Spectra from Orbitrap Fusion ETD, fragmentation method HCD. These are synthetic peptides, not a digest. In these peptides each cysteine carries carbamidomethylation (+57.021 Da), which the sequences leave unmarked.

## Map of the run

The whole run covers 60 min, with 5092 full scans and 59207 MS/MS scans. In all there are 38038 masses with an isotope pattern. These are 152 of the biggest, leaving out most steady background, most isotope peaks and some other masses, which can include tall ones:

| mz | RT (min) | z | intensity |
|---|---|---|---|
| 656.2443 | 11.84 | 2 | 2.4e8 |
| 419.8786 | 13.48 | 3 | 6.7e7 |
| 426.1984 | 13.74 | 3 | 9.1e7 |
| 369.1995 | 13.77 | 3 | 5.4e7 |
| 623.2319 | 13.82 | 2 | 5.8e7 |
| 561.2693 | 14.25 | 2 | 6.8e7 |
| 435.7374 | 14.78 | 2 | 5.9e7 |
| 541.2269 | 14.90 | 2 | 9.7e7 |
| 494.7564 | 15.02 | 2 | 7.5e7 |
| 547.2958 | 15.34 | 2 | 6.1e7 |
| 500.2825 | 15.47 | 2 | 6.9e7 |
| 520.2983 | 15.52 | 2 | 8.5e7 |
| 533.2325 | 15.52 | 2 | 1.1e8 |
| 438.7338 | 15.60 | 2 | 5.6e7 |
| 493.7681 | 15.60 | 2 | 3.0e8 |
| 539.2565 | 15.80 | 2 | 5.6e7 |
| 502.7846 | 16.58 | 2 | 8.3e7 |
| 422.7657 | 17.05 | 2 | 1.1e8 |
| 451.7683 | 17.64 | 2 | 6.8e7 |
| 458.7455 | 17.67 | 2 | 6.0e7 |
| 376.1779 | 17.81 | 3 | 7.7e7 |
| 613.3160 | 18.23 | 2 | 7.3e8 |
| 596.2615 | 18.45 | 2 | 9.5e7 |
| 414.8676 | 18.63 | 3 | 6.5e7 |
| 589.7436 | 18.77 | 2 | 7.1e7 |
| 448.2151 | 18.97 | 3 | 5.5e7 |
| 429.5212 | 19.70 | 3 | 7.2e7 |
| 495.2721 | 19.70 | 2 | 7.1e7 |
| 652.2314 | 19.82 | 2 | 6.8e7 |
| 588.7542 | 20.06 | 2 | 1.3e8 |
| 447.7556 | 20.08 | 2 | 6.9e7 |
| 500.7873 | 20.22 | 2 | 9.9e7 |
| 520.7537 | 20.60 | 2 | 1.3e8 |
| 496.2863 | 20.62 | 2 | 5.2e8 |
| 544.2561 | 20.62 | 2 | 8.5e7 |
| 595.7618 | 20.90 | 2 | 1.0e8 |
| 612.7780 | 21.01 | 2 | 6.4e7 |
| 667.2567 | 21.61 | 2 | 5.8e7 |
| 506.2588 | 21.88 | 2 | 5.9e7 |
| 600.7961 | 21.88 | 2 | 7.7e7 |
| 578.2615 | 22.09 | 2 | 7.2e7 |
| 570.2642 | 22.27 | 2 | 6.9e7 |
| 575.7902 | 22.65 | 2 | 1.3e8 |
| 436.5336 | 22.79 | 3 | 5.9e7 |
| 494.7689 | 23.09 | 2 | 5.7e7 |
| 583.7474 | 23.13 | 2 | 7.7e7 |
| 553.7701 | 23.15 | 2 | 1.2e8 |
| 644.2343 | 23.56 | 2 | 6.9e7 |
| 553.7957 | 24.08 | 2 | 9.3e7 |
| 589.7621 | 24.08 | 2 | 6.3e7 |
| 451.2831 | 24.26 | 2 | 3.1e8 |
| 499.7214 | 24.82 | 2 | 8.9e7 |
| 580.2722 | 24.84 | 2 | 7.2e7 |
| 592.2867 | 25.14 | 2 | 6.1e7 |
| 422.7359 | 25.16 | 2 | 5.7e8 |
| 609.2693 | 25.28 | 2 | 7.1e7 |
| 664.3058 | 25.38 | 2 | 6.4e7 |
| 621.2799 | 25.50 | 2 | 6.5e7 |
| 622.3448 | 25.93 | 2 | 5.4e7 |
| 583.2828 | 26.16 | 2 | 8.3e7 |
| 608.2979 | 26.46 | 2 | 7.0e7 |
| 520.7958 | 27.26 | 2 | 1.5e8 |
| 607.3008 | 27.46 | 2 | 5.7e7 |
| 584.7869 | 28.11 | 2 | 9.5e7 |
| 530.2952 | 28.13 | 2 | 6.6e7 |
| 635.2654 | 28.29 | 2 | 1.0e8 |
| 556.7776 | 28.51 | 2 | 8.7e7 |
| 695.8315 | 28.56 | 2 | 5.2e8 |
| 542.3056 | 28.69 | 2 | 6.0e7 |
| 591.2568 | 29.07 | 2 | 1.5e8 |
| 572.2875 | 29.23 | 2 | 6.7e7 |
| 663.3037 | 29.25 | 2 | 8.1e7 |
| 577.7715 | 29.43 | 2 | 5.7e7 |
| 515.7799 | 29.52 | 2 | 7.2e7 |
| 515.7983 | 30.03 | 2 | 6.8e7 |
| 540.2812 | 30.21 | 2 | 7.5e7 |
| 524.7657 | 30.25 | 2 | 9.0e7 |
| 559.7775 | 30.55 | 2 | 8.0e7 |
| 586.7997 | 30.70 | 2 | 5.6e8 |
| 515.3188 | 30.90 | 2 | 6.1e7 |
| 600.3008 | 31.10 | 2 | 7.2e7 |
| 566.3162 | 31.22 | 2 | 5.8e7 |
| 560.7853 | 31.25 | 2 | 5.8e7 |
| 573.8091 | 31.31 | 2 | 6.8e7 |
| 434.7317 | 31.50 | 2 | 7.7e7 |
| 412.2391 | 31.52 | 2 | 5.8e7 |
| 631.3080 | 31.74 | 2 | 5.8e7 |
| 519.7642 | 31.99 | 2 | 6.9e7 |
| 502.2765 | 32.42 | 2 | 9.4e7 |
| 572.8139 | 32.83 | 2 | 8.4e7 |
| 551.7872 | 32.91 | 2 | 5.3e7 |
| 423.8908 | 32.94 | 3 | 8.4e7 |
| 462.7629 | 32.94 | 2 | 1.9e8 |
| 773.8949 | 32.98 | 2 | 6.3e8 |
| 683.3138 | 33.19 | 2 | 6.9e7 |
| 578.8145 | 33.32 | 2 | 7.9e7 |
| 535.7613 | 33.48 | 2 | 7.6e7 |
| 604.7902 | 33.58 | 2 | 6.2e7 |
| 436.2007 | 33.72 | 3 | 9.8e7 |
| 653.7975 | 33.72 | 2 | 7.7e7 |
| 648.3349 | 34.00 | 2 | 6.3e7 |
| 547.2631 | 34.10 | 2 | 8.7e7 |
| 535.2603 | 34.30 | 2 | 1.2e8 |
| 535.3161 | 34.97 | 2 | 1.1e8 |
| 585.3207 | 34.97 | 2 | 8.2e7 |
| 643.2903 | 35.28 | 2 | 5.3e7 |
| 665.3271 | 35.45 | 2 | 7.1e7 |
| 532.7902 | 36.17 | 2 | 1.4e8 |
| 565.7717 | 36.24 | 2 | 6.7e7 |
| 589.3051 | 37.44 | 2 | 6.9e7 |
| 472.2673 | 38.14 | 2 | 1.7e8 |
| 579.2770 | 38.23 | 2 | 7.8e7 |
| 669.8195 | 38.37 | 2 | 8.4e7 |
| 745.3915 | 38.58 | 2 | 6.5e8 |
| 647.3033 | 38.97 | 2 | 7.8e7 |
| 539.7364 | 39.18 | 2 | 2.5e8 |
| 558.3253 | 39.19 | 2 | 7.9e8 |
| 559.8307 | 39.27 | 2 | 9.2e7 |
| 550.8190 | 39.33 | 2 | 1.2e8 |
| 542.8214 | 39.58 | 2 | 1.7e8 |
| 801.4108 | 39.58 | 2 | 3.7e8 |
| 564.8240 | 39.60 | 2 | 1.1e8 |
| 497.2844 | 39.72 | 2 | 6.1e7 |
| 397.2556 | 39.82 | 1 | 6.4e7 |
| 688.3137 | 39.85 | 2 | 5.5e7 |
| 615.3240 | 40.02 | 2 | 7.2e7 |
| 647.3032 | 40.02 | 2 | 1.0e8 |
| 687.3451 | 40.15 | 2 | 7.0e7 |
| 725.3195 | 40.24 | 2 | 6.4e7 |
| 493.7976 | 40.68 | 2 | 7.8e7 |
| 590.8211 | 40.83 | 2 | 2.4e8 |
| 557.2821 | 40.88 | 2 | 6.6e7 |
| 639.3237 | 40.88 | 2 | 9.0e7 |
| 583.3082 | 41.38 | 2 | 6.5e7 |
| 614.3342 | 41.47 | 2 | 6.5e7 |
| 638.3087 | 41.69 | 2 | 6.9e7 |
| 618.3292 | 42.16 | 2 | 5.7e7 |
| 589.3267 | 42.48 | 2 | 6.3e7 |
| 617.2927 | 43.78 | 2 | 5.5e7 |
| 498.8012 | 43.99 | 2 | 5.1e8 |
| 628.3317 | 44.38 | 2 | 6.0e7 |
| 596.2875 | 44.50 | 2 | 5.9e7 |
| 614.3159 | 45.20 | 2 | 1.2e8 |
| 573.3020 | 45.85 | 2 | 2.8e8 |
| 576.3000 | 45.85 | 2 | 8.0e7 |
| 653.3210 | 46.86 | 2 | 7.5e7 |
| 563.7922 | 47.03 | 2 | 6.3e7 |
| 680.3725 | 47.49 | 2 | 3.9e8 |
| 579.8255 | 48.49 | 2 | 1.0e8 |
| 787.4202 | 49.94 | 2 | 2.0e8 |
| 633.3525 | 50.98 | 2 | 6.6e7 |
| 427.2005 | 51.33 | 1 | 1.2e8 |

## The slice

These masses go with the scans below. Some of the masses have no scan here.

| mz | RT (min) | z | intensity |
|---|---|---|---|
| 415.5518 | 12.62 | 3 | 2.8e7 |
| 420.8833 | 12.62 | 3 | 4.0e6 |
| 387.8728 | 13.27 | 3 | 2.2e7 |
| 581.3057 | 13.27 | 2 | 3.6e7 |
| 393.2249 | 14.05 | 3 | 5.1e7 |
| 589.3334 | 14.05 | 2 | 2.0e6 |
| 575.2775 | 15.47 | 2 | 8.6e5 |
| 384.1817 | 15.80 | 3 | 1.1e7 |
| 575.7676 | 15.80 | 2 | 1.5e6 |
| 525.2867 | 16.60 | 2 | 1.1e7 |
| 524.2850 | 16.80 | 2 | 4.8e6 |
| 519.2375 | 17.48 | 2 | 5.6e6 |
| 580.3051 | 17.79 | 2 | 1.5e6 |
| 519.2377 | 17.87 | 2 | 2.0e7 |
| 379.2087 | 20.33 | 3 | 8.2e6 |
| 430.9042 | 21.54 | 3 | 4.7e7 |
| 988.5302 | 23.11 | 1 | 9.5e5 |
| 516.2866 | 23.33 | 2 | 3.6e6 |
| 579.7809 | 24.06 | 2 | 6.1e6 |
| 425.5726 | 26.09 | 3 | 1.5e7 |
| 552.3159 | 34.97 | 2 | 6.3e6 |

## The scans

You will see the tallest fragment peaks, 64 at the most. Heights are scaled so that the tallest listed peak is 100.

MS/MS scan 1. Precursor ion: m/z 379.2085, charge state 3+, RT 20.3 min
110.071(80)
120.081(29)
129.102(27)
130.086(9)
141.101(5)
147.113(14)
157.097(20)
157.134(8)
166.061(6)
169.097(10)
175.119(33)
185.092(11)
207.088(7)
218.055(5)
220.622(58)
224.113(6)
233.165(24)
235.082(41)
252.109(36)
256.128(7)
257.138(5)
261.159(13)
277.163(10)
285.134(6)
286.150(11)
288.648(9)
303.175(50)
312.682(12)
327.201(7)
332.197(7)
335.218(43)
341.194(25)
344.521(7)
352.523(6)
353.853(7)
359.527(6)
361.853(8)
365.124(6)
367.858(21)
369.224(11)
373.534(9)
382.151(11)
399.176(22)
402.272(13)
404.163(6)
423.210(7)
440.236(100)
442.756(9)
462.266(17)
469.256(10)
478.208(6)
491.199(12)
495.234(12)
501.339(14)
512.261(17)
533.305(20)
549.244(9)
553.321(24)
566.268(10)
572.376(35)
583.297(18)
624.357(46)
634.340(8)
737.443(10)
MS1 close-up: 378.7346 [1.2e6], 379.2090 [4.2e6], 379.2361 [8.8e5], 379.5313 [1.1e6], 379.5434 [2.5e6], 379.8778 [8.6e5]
Interpretation: NHFLAIHQR (99%)
Annotation: y1 at 175.119 | y2 at 303.175 | y3 at 440.236 | y3^2 at 220.622 | y4 at 553.321 | y4^2 at 277.163 | y5 at 624.357 | y5^2 at 312.682 | y6 at 737.443 | y6^2 at 369.224 | y7^2 at 442.756 | y8^3 at 341.194 | b2 at 252.109 | b3 at 399.176 | b4 at 512.261 | b5 at 583.297 | y2-NH3 at 286.150 | y3-NH3 at 423.210 | b2-NH3 at 235.082 | b3-NH3 at 382.151 | b4-NH3 at 495.234 | b5-NH3 at 566.268 | a2 at 224.113 | prec-NH3^3 at 373.534 | int(FL-CO) at 233.165 | int(HF-CO) at 257.138 | int(FL) at 261.159 | int(HF) at 285.134 | int(FLA) at 332.197 | int(HFLA) at 469.256 | imm. H at 110.071 | imm. F at 120.081

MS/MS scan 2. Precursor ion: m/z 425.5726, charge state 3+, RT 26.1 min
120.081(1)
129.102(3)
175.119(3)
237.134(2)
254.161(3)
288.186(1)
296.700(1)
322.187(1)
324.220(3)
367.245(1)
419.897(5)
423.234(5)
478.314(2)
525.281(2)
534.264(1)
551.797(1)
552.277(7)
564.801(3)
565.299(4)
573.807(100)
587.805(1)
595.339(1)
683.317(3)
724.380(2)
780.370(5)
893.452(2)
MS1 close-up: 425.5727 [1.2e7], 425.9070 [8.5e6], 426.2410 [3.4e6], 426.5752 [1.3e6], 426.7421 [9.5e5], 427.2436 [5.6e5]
Interpretation: KPRIPMETFR (99%)
Annotation: y1 at 175.119 | y2 at 322.187 | y3 at 423.234 | y4 at 552.277 | y5 at 683.317 | y6 at 780.370 | y7 at 893.452 | y8^2 at 525.281 | y9^2 at 573.807 | b5^2 at 296.700 | y4-H2O at 534.264 | y9-H2O^2 at 564.801 | y9-NH3^2 at 565.299 | b4-NH3 at 478.314 | b5-NH3^2 at 288.186 | prec-NH3^3 at 419.897 | int(PR) at 254.161 | int(PRI) at 367.245 | int(PRIPM) at 595.339 | int(PRIPME) at 724.380 | imm. F at 120.081

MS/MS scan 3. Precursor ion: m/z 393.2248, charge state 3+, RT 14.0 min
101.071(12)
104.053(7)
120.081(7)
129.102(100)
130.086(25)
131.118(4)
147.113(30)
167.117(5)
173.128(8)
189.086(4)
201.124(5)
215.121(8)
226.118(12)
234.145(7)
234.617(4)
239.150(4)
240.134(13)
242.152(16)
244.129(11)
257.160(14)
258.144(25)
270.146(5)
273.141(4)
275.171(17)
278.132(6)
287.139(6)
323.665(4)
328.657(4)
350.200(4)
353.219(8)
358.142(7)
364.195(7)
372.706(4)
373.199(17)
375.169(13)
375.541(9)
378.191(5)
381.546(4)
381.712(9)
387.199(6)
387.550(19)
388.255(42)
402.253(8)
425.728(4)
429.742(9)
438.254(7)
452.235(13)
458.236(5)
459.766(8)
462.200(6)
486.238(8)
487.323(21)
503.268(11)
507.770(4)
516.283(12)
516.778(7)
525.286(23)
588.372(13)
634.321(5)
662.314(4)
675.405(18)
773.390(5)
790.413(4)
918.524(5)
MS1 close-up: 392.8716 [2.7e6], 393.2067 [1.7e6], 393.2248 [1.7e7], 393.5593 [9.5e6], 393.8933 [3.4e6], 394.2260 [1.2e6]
Interpretation: KMDKSTVLQK (99%)
Annotation: y1 at 147.113 | y2 at 275.171 | y3 at 388.255 | y4 at 487.323 | y5 at 588.372 | y6 at 675.405 | y7^2 at 402.253 | y8 at 918.524 | y8^2 at 459.766 | y9^2 at 525.286 | b3 at 375.169 | b4 at 503.268 | b7 at 790.413 | b9^2 at 516.283 | y1-H2O at 129.102 | y1-NH3 at 130.086 | y2-H2O at 257.160 | y2-NH3 at 258.144 | y9-NH3^2 at 516.778 | b3-NH3 at 358.142 | b4-NH3 at 486.238 | b5-NH3^2 at 287.139 | b7-NH3 at 773.390 | b7-NH3^2 at 387.199 | b9-NH3^2 at 507.770 | prec-NH3^3 at 387.550 | int(TV-CO) at 173.128 | int(ST) at 189.086 | int(TV) at 201.124 | int(LQ) at 242.152 | int(DK) at 244.129 | int(MDKS) at 462.200 | imm. Q at 101.071 | imm. M at 104.053

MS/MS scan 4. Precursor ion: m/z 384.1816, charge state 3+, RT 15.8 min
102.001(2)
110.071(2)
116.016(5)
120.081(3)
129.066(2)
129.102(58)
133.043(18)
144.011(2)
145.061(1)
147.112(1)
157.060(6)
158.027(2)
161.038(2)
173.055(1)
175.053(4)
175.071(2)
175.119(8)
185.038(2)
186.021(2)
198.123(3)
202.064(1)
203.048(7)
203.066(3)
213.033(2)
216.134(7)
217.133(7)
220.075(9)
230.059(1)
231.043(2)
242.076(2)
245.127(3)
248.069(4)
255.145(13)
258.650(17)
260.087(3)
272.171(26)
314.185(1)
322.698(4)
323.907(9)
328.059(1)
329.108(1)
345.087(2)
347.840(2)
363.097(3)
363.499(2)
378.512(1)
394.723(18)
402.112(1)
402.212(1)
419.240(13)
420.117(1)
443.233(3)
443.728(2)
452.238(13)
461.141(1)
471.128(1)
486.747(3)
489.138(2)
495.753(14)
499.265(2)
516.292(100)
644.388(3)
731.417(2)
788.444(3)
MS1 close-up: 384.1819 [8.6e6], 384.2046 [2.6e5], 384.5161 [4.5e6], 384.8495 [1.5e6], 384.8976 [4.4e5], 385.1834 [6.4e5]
Interpretation: CSDGSKPFPR (99%)
Annotation: y1 at 175.119 | y2 at 272.171 | y3 at 419.240 | y4 at 516.292 | y4^2 at 258.650 | y5 at 644.388 | y5^2 at 322.698 | y6 at 731.417 | y7 at 788.444 | y7^2 at 394.723 | y8^2 at 452.238 | y9^2 at 495.753 | b2 at 248.069 | b3 at 363.097 | b4 at 420.117 | y2-NH3 at 255.145 | y3-NH3 at 402.212 | y4-NH3 at 499.265 | y5-NH3^2 at 314.185 | y8-H2O^2 at 443.233 | y8-NH3^2 at 443.728 | y9-H2O^2 at 486.747 | b2-H2O at 230.059 | b3-H2O at 345.087 | b4-H2O at 402.112 | b5-H2O at 489.138 | a1 at 133.043 | a2 at 220.075 | int(GS) at 145.061 | int(DG) at 173.055 | int(SD-CO) at 175.071 | int(SK-H2O) at 198.123 | int(SD) at 203.066 | int(SK) at 216.134 | int(PF-CO) at 217.133 | int(SDG-H2O) at 242.076 | int(PF) at 245.127 | int(SDG) at 260.087 | imm. F at 120.081

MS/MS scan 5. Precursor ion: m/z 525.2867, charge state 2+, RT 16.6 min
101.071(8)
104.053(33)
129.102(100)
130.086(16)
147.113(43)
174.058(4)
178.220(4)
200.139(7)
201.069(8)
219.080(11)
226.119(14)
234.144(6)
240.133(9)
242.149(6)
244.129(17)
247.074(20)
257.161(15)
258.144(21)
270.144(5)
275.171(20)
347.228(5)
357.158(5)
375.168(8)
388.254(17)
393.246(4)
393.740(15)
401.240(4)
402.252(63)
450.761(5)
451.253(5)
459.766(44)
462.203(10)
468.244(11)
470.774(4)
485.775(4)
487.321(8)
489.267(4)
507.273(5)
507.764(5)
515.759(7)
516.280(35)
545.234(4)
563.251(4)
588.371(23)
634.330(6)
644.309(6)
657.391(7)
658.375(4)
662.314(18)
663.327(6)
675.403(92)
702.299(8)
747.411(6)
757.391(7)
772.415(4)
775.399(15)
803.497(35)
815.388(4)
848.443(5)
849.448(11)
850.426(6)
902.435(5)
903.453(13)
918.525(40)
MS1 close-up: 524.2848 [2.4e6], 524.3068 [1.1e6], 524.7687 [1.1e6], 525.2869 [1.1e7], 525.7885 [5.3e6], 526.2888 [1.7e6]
Compared with scan 3, this peptide measures about 128.09 Da lighter. Recurring here: scan 3's y2, y3, y4, y5, y6, y7^2, y8 and y8^2. Shifted by that mass: that scan's b3 to 247.074 (b2 here), b4 to 375.168 (b3 here), b7 to 662.314 (b6 here).
Interpretation: MDKSTVLQK (99%)
Annotation: y1 at 147.113 | y2 at 275.171 | y3 at 388.254 | y4 at 487.321 | y5 at 588.371 | y6 at 675.403 | y7 at 803.497 | y7^2 at 402.252 | y8 at 918.525 | y8^2 at 459.766 | b2 at 247.074 | b3 at 375.168 | b4 at 462.203 | b5 at 563.251 | b6 at 662.314 | b7 at 775.399 | b8 at 903.453 | y1-H2O at 129.102 | y1-NH3 at 130.086 | y2-H2O at 257.161 | y2-NH3 at 258.144 | y6-H2O at 657.391 | y6-NH3 at 658.375 | y7-H2O^2 at 393.246 | y7-NH3^2 at 393.740 | y8-H2O^2 at 450.761 | y8-NH3^2 at 451.253 | b3-H2O at 357.158 | b5-H2O at 545.234 | b6-H2O at 644.309 | b7-H2O at 757.391 | a2 at 219.080 | a6 at 634.330 | a7 at 747.411 | prec-H2O^2 at 516.280 | int(LQ) at 242.149 | int(DK) at 244.129 | int(STVL) at 401.240 | imm. Q at 101.071 | imm. M at 104.053 | b6 13C at 663.327

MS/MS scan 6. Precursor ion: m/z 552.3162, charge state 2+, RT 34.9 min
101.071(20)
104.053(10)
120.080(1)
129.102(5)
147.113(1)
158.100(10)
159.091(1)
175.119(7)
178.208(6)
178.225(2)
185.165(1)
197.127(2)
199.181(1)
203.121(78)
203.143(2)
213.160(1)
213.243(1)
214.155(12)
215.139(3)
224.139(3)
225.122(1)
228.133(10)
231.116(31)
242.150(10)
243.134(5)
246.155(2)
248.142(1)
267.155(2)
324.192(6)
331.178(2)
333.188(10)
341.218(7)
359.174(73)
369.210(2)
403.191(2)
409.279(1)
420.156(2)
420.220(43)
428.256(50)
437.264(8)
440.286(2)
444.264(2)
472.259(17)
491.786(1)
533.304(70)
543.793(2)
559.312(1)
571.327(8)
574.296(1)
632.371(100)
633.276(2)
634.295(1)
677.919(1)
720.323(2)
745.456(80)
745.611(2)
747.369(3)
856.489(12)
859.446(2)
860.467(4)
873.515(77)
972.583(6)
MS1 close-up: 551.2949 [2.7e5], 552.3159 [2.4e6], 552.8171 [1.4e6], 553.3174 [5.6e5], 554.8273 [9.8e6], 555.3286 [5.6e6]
Interpretation: MVQIVISSAR (99%)
Annotation: y1 at 175.119 | y2 at 246.155 | y3 at 333.188 | y4 at 420.220 | y5 at 533.304 | y5^2 at 267.155 | y6 at 632.371 | y7 at 745.456 | y8 at 873.515 | y8^2 at 437.264 | y9 at 972.583 | b2 at 231.116 | b3 at 359.174 | b4 at 472.259 | b5 at 571.327 | y4-NH3 at 403.191 | y8-NH3 at 856.489 | y8-H2O^2 at 428.256 | a2 at 203.121 | a3 at 331.178 | a4 at 444.264 | int(IV-CO) at 185.165 | int(IV) at 213.160 | int(QI-CO) at 214.155 | int(VQ) at 228.133 | int(QI) at 242.150 | int(VQI) at 341.218 | int(VQIV) at 440.286 | imm. Q at 101.071 | imm. M at 104.053

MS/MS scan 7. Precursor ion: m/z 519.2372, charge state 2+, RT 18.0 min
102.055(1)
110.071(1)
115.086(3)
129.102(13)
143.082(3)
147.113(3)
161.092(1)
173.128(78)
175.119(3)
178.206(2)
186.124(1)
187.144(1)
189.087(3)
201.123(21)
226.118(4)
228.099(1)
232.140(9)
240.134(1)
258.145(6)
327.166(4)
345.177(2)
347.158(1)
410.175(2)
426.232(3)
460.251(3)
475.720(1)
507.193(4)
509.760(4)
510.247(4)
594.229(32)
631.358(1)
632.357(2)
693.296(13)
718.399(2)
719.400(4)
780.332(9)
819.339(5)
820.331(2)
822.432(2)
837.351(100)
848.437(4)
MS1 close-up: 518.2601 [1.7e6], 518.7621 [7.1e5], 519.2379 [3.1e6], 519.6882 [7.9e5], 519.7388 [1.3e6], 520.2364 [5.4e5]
Interpretation: SIGSVSCDGR (99%)
Annotation: y1 at 175.119 | y2 at 232.140 | y4 at 507.193 | y5 at 594.229 | y6 at 693.296 | y7 at 780.332 | y8 at 837.351 | y9^2 at 475.720 | b2 at 201.123 | b3 at 258.145 | b4 at 345.177 | y8-H2O at 819.339 | y8-NH3 at 820.331 | y8-H2O^2 at 410.175 | b3-H2O at 240.134 | b4-H2O at 327.166 | b5-H2O at 426.232 | a2 at 173.128

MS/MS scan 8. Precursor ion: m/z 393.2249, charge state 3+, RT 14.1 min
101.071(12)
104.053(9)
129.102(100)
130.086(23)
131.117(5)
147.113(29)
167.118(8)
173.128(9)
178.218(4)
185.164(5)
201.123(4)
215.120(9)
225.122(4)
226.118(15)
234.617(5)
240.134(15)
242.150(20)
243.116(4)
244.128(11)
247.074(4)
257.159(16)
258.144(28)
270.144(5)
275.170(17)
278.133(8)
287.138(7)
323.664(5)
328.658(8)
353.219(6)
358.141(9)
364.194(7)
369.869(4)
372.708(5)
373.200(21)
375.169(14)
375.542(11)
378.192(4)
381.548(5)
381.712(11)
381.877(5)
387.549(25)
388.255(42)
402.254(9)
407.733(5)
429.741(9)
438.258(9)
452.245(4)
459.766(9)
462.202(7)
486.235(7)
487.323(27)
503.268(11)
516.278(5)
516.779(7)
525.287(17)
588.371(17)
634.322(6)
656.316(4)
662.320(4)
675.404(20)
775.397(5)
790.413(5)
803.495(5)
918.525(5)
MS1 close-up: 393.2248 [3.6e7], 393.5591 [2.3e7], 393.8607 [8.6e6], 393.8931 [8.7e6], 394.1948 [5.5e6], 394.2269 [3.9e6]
The same precursor as scan 3 and at about the same time. Shared peaks include that scan's y3, y4, y5, y6, y7^2, y8, y8^2 and y9^2.
Interpretation: KMDKSTVLQK (99%)
Annotation: y1 at 147.113 | y2 at 275.170 | y3 at 388.255 | y4 at 487.323 | y5 at 588.371 | y6 at 675.404 | y7 at 803.495 | y7^2 at 402.254 | y8 at 918.525 | y8^2 at 459.766 | y9^2 at 525.287 | b3 at 375.169 | b4 at 503.268 | b7 at 790.413 | b9^2 at 516.278 | y1-H2O at 129.102 | y1-NH3 at 130.086 | y2-H2O at 257.159 | y2-NH3 at 258.144 | y9-NH3^2 at 516.779 | b2-NH3 at 243.116 | b3-NH3 at 358.141 | b4-NH3 at 486.235 | b5-NH3^2 at 287.138 | prec-NH3^3 at 387.549 | int(TV-CO) at 173.128 | int(TV) at 201.123 | int(LQ) at 242.150 | int(DK) at 244.128 | int(MD) at 247.074 | int(MDKS) at 462.202 | imm. Q at 101.071 | imm. M at 104.053

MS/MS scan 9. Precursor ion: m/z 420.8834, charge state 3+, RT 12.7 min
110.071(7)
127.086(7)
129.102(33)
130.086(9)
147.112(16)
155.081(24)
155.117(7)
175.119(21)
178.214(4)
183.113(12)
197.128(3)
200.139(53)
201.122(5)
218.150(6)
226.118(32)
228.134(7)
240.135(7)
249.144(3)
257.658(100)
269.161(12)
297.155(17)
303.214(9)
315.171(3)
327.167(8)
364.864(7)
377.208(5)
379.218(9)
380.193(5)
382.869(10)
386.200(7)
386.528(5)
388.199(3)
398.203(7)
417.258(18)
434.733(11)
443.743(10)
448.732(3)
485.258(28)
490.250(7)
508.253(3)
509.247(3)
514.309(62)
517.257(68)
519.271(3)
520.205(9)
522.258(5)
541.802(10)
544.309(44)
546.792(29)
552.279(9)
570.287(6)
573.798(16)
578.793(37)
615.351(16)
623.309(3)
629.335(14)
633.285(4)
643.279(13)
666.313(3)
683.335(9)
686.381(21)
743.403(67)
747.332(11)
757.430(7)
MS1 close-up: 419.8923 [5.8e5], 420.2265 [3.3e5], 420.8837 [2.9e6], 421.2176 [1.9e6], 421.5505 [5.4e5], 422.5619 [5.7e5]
Interpretation: NLM[Oxidation]EKDPNKR (99%)
Annotation: y1 at 175.119 | y2 at 303.214 | y3 at 417.258 | y4 at 514.309 | y4^2 at 257.658 | y5 at 629.335 | y5^2 at 315.171 | y6 at 757.430 | y6^2 at 379.218 | y7^2 at 443.743 | y8^2 at 517.257 | y9^2 at 573.798 | y9^3 at 382.869 | b2 at 228.134 | b6 at 747.332 | y4-NH3^2 at 249.144 | y7-H2O^2 at 434.733 | y8-CH4SO^2 at 485.258 | y8-H2O^2 at 508.253 | y9-CH4SO^2 at 541.802 | b6-CH4SO at 683.335 | a2 at 200.139 | int(M[Oxidation]EKD) at 520.205

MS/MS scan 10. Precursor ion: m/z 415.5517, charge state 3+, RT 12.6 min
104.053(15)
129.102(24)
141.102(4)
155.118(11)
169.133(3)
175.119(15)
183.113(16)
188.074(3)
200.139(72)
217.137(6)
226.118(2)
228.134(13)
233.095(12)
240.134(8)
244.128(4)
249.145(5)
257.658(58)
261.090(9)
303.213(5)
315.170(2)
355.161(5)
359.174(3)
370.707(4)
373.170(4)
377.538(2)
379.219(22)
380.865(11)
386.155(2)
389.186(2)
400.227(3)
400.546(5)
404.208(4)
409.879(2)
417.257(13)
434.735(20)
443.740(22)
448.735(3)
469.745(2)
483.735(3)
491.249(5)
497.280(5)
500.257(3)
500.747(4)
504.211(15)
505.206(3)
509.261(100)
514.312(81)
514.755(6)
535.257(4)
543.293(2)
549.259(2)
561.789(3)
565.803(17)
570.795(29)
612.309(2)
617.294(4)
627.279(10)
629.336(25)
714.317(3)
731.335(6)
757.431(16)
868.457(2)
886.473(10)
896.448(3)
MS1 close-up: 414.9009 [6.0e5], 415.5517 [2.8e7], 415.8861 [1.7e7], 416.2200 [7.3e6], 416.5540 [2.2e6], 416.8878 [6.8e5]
Compared with scan 9, this peptide measures about 16.00 Da lighter. The peaks in common include that scan's y3, y4, y4^2, y5, y5^2, y6, y6^2 and y7^2. Shifted by that mass, divided by the ion's charge: that scan's b6 to 731.335, y8^2 to 509.261, y9^2 to 565.803, y9^3 to 377.538.
Interpretation: NLMEKDPNKR (99%)
Annotation: y1 at 175.119 | y2 at 303.213 | y3 at 417.257 | y4 at 514.312 | y4^2 at 257.658 | y5 at 629.336 | y5^2 at 315.170 | y6 at 757.431 | y6^2 at 379.219 | y7 at 886.473 | y7^2 at 443.740 | y8^2 at 509.261 | y9^2 at 565.803 | y9^3 at 377.538 | b2 at 228.134 | b3 at 359.174 | b6 at 731.335 | y3-NH3 at 400.227 | y4-NH3 at 497.280 | y4-NH3^2 at 249.145 | y5-NH3 at 612.309 | y6-NH3^2 at 370.707 | y7-H2O at 868.457 | y7-H2O^2 at 434.735 | y8-H2O^2 at 500.257 | y8-NH3^2 at 500.747 | b6-NH3 at 714.317 | a2 at 200.139 | prec-NH3^3 at 409.879 | int(ME-CO) at 233.095 | int(KD) at 244.128 | int(ME) at 261.090 | int(EKD-H2O) at 355.161 | int(EKD) at 373.170 | int(MEK) at 389.186 | int(MEKD) at 504.211 | imm. M at 104.053 | int(MEKD) 13C at 505.206

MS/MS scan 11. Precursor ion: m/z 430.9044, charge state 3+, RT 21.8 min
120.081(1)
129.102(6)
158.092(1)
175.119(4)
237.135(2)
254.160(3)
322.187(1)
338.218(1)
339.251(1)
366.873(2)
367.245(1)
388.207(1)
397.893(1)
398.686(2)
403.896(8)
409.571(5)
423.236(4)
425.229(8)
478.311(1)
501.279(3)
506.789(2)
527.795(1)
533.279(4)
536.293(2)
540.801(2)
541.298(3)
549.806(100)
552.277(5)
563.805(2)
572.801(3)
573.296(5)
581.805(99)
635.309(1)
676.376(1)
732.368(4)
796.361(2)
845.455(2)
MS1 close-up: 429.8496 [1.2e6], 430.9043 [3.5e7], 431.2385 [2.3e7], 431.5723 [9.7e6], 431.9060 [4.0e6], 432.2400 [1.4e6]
Compared with scan 2, the neutral mass is about 16.00 Da heavier. Shared peaks include that scan's y1, y2, y3 and y4. Shifted by that mass, divided by the ion's charge: scan 2's y6 to 796.361, y8^2 to 533.279, y9^2 to 581.805.
Interpretation: KPRIPM[Oxidation]ETFR (99%)
Annotation: y1 at 175.119 | y2 at 322.187 | y3 at 423.236 | y4 at 552.277 | y6 at 796.361 | y6^2 at 398.686 | y8^2 at 533.279 | y9^2 at 581.805 | y9^3 at 388.207 | y1-NH3 at 158.092 | y5-CH4SO at 635.309 | y6-CH4SO at 732.368 | y7-CH4SO at 845.455 | y8-CH4SO^2 at 501.279 | y9-CH4SO^2 at 549.806 | y9-H2O^2 at 572.801 | y9-NH3^2 at 573.296 | b4-NH3 at 478.311 | prec-CH4SO^3 at 409.571 | prec-NH3^3 at 425.229 | int(PR) at 254.160 | int(PRI) at 367.245 | imm. F at 120.081

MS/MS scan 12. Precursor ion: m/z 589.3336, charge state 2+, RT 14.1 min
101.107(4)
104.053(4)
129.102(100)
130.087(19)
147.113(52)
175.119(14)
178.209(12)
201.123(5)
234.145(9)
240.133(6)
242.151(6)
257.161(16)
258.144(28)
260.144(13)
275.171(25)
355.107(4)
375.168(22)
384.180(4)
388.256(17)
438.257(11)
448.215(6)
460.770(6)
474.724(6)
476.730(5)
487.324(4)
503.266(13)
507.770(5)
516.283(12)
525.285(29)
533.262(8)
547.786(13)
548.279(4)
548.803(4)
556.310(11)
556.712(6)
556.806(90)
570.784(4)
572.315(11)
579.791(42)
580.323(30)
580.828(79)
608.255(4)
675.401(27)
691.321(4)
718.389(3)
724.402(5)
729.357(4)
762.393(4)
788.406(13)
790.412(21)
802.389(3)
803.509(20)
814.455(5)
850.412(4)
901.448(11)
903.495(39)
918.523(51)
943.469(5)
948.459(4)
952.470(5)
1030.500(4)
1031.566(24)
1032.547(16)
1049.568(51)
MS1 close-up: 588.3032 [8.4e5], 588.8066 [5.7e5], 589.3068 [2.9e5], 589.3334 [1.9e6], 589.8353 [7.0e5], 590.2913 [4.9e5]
Same neutral mass as scan 3, at another charge and at about the same time. Recurring here: scan 3's b9^2, y1, y2, y3, y4, y6, y8 and y9^2.
Interpretation: KMDKSTVLQK (99%)
Annotation: y1 at 147.113 | y2 at 275.171 | y3 at 388.256 | y4 at 487.324 | y6 at 675.401 | y7 at 803.509 | y8 at 918.523 | y9 at 1049.568 | y9^2 at 525.285 | b2 at 260.144 | b3 at 375.168 | b4 at 503.266 | b7 at 790.412 | b8 at 903.495 | b9 at 1031.566 | b9^2 at 516.283 | y1-H2O at 129.102 | y1-NH3 at 130.087 | y2-H2O at 257.161 | y2-NH3 at 258.144 | y9-NH3 at 1032.547 | b9-NH3^2 at 507.770 | a1 at 101.107 | prec-H2O^2 at 580.323 | prec-NH3^2 at 580.828 | int(TV) at 201.123 | int(LQ) at 242.151 | imm. M at 104.053

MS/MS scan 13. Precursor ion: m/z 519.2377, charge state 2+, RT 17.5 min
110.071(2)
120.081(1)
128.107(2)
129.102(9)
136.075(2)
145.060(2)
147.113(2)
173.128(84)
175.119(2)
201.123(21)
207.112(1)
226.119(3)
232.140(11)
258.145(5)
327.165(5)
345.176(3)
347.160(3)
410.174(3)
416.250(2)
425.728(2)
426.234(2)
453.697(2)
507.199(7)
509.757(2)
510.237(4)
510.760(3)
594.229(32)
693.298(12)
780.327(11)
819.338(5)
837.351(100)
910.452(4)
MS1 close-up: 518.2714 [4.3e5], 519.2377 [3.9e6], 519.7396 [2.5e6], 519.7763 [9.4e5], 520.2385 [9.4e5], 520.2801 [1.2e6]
The same precursor as scan 7 and at about the same time. The peaks in common include scan 7's b4, y1, y2, y4, y5, y6, y7 and y8.
Interpretation: SIGSVSCDGR (99%)
Annotation: y1 at 175.119 | y2 at 232.140 | y4 at 507.199 | y5 at 594.229 | y6 at 693.298 | y7 at 780.327 | y8 at 837.351 | b2 at 201.123 | b3 at 258.145 | b4 at 345.176 | y8-H2O at 819.338 | y8-H2O^2 at 410.174 | b4-H2O at 327.165 | b5-H2O at 426.234 | a2 at 173.128 | prec-H2O^2 at 510.237 | int(GS) at 145.060

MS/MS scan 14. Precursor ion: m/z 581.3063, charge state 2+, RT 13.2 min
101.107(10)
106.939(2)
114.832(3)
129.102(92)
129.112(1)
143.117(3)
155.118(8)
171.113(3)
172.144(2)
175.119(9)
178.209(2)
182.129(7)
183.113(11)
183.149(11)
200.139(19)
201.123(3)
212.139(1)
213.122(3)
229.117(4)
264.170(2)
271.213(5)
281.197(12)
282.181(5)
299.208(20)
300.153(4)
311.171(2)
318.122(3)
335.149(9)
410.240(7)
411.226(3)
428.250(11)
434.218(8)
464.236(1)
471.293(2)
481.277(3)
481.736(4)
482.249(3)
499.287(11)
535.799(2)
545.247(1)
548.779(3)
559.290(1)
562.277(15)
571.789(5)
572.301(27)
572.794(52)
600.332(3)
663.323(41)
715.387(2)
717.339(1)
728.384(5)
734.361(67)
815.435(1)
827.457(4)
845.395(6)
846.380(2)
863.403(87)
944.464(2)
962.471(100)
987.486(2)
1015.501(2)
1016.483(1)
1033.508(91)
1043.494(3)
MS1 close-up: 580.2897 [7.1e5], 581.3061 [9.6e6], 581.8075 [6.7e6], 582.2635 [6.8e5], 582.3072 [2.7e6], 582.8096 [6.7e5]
Interpretation: KAVEATQVCR (99%)
Annotation: y1 at 175.119 | y2 at 335.149 | y3 at 434.218 | y4 at 562.277 | y5 at 663.323 | y6 at 734.361 | y7 at 863.403 | y8 at 962.471 | y8^2 at 481.736 | y9 at 1033.508 | b2 at 200.139 | b3 at 299.208 | b4 at 428.250 | b5 at 499.287 | b6 at 600.332 | b8 at 827.457 | b9 at 987.486 | y2-NH3 at 318.122 | y4-NH3 at 545.247 | y6-NH3 at 717.339 | y7-H2O at 845.395 | y7-NH3 at 846.380 | y8-H2O at 944.464 | y9-H2O at 1015.501 | y9-NH3 at 1016.483 | b2-H2O at 182.129 | b2-NH3 at 183.113 | b3-H2O at 281.197 | b3-NH3 at 282.181 | b4-H2O at 410.240 | b4-NH3 at 411.226 | b5-H2O at 481.277 | a1 at 101.107 | a2 at 172.144 | a3 at 271.213 | a5 at 471.293 | prec-H2O^2 at 572.301 | prec-NH3^2 at 572.794 | int(AV-CO) at 143.117 | int(AV) at 171.113 | int(VE-CO) at 201.123 | int(VE) at 229.117 | int(AVE) at 300.153 | imm. R at 129.112

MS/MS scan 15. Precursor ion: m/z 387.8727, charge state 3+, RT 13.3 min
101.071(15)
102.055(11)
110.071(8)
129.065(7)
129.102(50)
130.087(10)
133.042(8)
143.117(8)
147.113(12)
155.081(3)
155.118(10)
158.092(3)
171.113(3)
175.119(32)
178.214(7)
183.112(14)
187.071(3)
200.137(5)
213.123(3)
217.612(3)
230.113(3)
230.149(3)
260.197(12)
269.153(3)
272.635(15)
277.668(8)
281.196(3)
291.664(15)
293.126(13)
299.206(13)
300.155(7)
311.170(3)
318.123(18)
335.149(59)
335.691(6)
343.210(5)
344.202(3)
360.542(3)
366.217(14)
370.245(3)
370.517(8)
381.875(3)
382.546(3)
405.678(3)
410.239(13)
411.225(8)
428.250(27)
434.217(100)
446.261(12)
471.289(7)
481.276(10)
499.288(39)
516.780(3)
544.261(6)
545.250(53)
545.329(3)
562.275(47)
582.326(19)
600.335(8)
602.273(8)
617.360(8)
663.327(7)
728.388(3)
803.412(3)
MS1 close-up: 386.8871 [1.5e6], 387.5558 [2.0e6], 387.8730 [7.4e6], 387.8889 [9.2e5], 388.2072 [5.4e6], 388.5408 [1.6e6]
The same neutral mass as scan 14, at another charge and at about the same time. The peaks in common include scan 14's b4, b5, b6, y1, y2, y3, y4 and y5.
Interpretation: KAVEATQVCR (99%)
Annotation: y1 at 175.119 | y2 at 335.149 | y3 at 434.217 | y3^2 at 217.612 | y4 at 562.275 | y5 at 663.327 | b2 at 200.137 | b3 at 299.206 | b4 at 428.250 | b5 at 499.288 | b6 at 600.335 | b7 at 728.388 | y1-NH3 at 158.092 | y2-NH3 at 318.123 | y4-H2O at 544.261 | y4-NH3 at 545.250 | b2-NH3 at 183.112 | b3-H2O at 281.196 | b4-H2O at 410.239 | b4-NH3 at 411.225 | b5-H2O at 481.276 | b6-H2O at 582.326 | b6-H2O^2 at 291.664 | a5 at 471.289 | int(AV-CO) at 143.117 | int(AV) at 171.113 | int(TQ) at 230.113 | int(AVE) at 300.155 | imm. Q at 101.071 | imm. E at 102.055 | imm. C(cam) at 133.042

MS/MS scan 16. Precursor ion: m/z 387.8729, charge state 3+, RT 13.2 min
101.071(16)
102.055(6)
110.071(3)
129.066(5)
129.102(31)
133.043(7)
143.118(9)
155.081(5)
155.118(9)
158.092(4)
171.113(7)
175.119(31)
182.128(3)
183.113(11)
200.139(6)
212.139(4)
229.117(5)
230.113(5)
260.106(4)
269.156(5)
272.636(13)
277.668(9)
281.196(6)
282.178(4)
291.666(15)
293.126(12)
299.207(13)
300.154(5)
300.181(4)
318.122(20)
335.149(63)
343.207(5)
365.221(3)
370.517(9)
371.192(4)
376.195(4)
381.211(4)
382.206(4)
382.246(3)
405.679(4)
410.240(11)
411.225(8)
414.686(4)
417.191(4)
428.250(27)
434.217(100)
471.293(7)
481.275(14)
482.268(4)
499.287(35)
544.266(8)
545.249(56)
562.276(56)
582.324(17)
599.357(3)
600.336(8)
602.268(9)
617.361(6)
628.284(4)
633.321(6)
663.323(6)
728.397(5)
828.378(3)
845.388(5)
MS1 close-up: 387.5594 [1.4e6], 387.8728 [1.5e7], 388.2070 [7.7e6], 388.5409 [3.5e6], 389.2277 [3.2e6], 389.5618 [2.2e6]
The same precursor as scan 15 and at about the same time. Shared peaks include scan 15's b5, b6, b7, y1, y2, y3, y4 and y5.
Interpretation: KAVEATQVCR (99%)
Annotation: y1 at 175.119 | y2 at 335.149 | y3 at 434.217 | y4 at 562.276 | y5 at 663.323 | b2 at 200.139 | b3 at 299.207 | b4 at 428.250 | b5 at 499.287 | b6 at 600.336 | b7 at 728.397 | y1-NH3 at 158.092 | y2-NH3 at 318.122 | y3-NH3 at 417.191 | y4-H2O at 544.266 | y4-NH3 at 545.249 | y7-H2O at 845.388 | b2-H2O at 182.128 | b2-NH3 at 183.113 | b3-H2O at 281.196 | b3-NH3 at 282.178 | b4-H2O at 410.240 | b4-NH3 at 411.225 | b5-H2O at 481.275 | b6-H2O at 582.324 | b6-H2O^2 at 291.666 | a5 at 471.293 | int(AV-CO) at 143.118 | int(AV) at 171.113 | int(VE) at 229.117 | int(TQ) at 230.113 | int(VC) at 260.106 | int(AVE) at 300.154 | int(AVEA) at 371.192 | imm. Q at 101.071 | imm. E at 102.055 | imm. C(cam) at 133.043

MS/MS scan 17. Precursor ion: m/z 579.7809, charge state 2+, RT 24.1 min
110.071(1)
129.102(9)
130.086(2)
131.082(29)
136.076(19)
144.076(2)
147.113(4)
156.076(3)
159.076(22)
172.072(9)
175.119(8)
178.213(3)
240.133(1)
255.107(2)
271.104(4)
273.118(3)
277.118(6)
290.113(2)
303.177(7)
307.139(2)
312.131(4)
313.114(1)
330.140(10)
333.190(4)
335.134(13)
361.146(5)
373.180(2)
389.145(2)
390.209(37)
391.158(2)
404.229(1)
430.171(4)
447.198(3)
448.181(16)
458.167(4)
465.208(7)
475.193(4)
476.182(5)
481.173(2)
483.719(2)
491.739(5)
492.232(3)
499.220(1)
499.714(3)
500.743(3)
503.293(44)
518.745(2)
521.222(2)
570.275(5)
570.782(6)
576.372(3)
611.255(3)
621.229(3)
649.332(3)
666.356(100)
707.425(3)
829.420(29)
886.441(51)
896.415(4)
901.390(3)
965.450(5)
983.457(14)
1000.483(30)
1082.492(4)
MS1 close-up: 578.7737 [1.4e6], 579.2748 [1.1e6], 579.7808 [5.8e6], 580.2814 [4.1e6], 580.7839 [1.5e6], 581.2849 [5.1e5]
Interpretation: SANGYYLSQR (99%)
Annotation: y1 at 175.119 | y2 at 303.177 | y3 at 390.209 | y4 at 503.293 | y5 at 666.356 | y6 at 829.420 | y7 at 886.441 | y8 at 1000.483 | y8^2 at 500.743 | b2 at 159.076 | b3 at 273.118 | b4 at 330.140 | y3-NH3 at 373.180 | y5-NH3 at 649.332 | y8-NH3 at 983.457 | y8-H2O^2 at 491.739 | y8-NH3^2 at 492.232 | b3-H2O at 255.107 | b4-H2O at 312.131 | b4-NH3 at 313.114 | b5-H2O at 475.193 | b5-NH3 at 476.182 | a2 at 131.082 | int(NG-CO) at 144.076 | int(NG) at 172.072 | int(NGY) at 335.134 | imm. Y at 136.076

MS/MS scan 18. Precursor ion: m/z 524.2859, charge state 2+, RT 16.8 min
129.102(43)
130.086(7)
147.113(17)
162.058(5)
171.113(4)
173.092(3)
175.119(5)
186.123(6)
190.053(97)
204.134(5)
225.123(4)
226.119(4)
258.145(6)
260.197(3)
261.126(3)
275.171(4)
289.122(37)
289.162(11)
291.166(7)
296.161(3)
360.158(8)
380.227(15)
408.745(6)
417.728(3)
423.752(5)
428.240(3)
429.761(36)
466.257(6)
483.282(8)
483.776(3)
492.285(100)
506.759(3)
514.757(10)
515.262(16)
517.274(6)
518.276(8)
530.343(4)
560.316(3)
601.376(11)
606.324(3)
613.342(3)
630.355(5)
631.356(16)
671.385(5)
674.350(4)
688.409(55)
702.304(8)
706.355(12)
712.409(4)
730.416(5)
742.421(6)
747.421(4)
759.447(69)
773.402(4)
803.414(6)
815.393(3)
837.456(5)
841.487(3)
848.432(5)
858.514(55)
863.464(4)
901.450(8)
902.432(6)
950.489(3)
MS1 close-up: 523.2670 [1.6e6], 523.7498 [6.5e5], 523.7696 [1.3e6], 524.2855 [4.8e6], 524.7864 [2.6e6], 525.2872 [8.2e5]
Interpretation: [Acetyl]-M[Oxidation]VASARVQK (99%)
Annotation: y1 at 147.113 | y2 at 275.171 | y4 at 530.343 | y5 at 601.376 | y6 at 688.409 | y7 at 759.447 | y7^2 at 380.227 | y8 at 858.514 | y8^2 at 429.761 | b1 at 190.053 | b2 at 289.122 | b3 at 360.158 | b7 at 773.402 | b8 at 901.450 | y1-H2O at 129.102 | y1-NH3 at 130.086 | y2-NH3 at 258.145 | y6-NH3 at 671.385 | y7-NH3 at 742.421 | y8-NH3 at 841.487 | b2-CH4SO at 225.123 | b3-CH4SO at 296.161 | b8-CH4SO at 837.456 | a1 at 162.058 | a2 at 261.126 | prec-CH4SO^2 at 492.285 | int(VA) at 171.113

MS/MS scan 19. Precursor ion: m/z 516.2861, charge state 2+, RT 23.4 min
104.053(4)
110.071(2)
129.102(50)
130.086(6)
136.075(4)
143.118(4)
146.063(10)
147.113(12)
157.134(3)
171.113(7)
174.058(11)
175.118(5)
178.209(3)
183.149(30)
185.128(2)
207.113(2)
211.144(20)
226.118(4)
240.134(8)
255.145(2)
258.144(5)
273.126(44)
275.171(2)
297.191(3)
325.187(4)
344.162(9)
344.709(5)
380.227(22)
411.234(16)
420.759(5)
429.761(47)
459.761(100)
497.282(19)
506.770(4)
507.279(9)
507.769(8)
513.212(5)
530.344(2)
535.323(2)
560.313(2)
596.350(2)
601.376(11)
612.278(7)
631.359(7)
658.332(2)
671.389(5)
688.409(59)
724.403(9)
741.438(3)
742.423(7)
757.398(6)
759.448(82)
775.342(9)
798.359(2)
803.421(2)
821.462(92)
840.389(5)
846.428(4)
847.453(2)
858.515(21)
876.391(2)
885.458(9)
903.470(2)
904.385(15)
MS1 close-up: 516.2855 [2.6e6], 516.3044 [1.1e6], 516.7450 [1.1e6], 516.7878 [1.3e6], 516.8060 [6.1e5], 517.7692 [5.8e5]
Relative to scan 18, the neutral mass is about 16.00 Da lighter. Recurring here: scan 18's y2, y4, y5, y6, y7, y7^2, y8 and y8^2. Shifted by that mass: scan 18's b1 to 174.058, b2 to 273.126, b3 to 344.162, b7 to 757.398, b8 to 885.458.
Interpretation: [Acetyl]-MVASARVQK (99%)
Annotation: y1 at 147.113 | y2 at 275.171 | y4 at 530.344 | y5 at 601.376 | y6 at 688.409 | y6^2 at 344.709 | y7 at 759.448 | y7^2 at 380.227 | y8 at 858.515 | y8^2 at 429.761 | b1 at 174.058 | b2 at 273.126 | b3 at 344.162 | b6 at 658.332 | b7 at 757.398 | b8 at 885.458 | y1-H2O at 129.102 | y1-NH3 at 130.086 | y2-NH3 at 258.144 | y6-NH3 at 671.389 | y7-H2O at 741.438 | y7-NH3 at 742.423 | y8-H2O^2 at 420.759 | a1 at 146.063 | prec-H2O^2 at 507.279 | prec-NH3^2 at 507.769 | int(VA-CO) at 143.118 | int(VA) at 171.113 | imm. M at 104.053
Looks chimeric with: LPPGAVPPGAR (2+, m/z 516.30): y1 at 175.118 | b2 at 211.144 | y5 at 497.282 | b6 at 535.323 | y6 at 596.350 | y8 at 724.403 | y9 at 821.462

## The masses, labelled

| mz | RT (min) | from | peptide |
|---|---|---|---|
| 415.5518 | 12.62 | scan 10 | NLMEKDPNKR |
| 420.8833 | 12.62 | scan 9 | NLM[Oxidation]EKDPNKR |
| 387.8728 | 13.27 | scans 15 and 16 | KAVEATQVCR |
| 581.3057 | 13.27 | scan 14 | KAVEATQVCR |
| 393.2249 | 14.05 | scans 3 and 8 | KMDKSTVLQK |
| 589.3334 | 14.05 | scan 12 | KMDKSTVLQK |
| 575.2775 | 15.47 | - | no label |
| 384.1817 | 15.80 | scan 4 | CSDGSKPFPR |
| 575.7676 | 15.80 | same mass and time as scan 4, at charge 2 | CSDGSKPFPR |
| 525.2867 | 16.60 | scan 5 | MDKSTVLQK |
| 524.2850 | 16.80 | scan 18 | [Acetyl]-M[Oxidation]VASARVQK |
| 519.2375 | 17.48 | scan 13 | SIGSVSCDGR |
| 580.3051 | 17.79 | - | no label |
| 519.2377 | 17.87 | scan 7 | SIGSVSCDGR |
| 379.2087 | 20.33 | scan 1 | NHFLAIHQR |
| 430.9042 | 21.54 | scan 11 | KPRIPM[Oxidation]ETFR |
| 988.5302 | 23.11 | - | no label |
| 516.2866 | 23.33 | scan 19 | [Acetyl]-MVASARVQK |
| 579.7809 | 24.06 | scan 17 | SANGYYLSQR |
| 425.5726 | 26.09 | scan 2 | KPRIPMETFR |
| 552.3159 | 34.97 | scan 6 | MVQIVISSAR |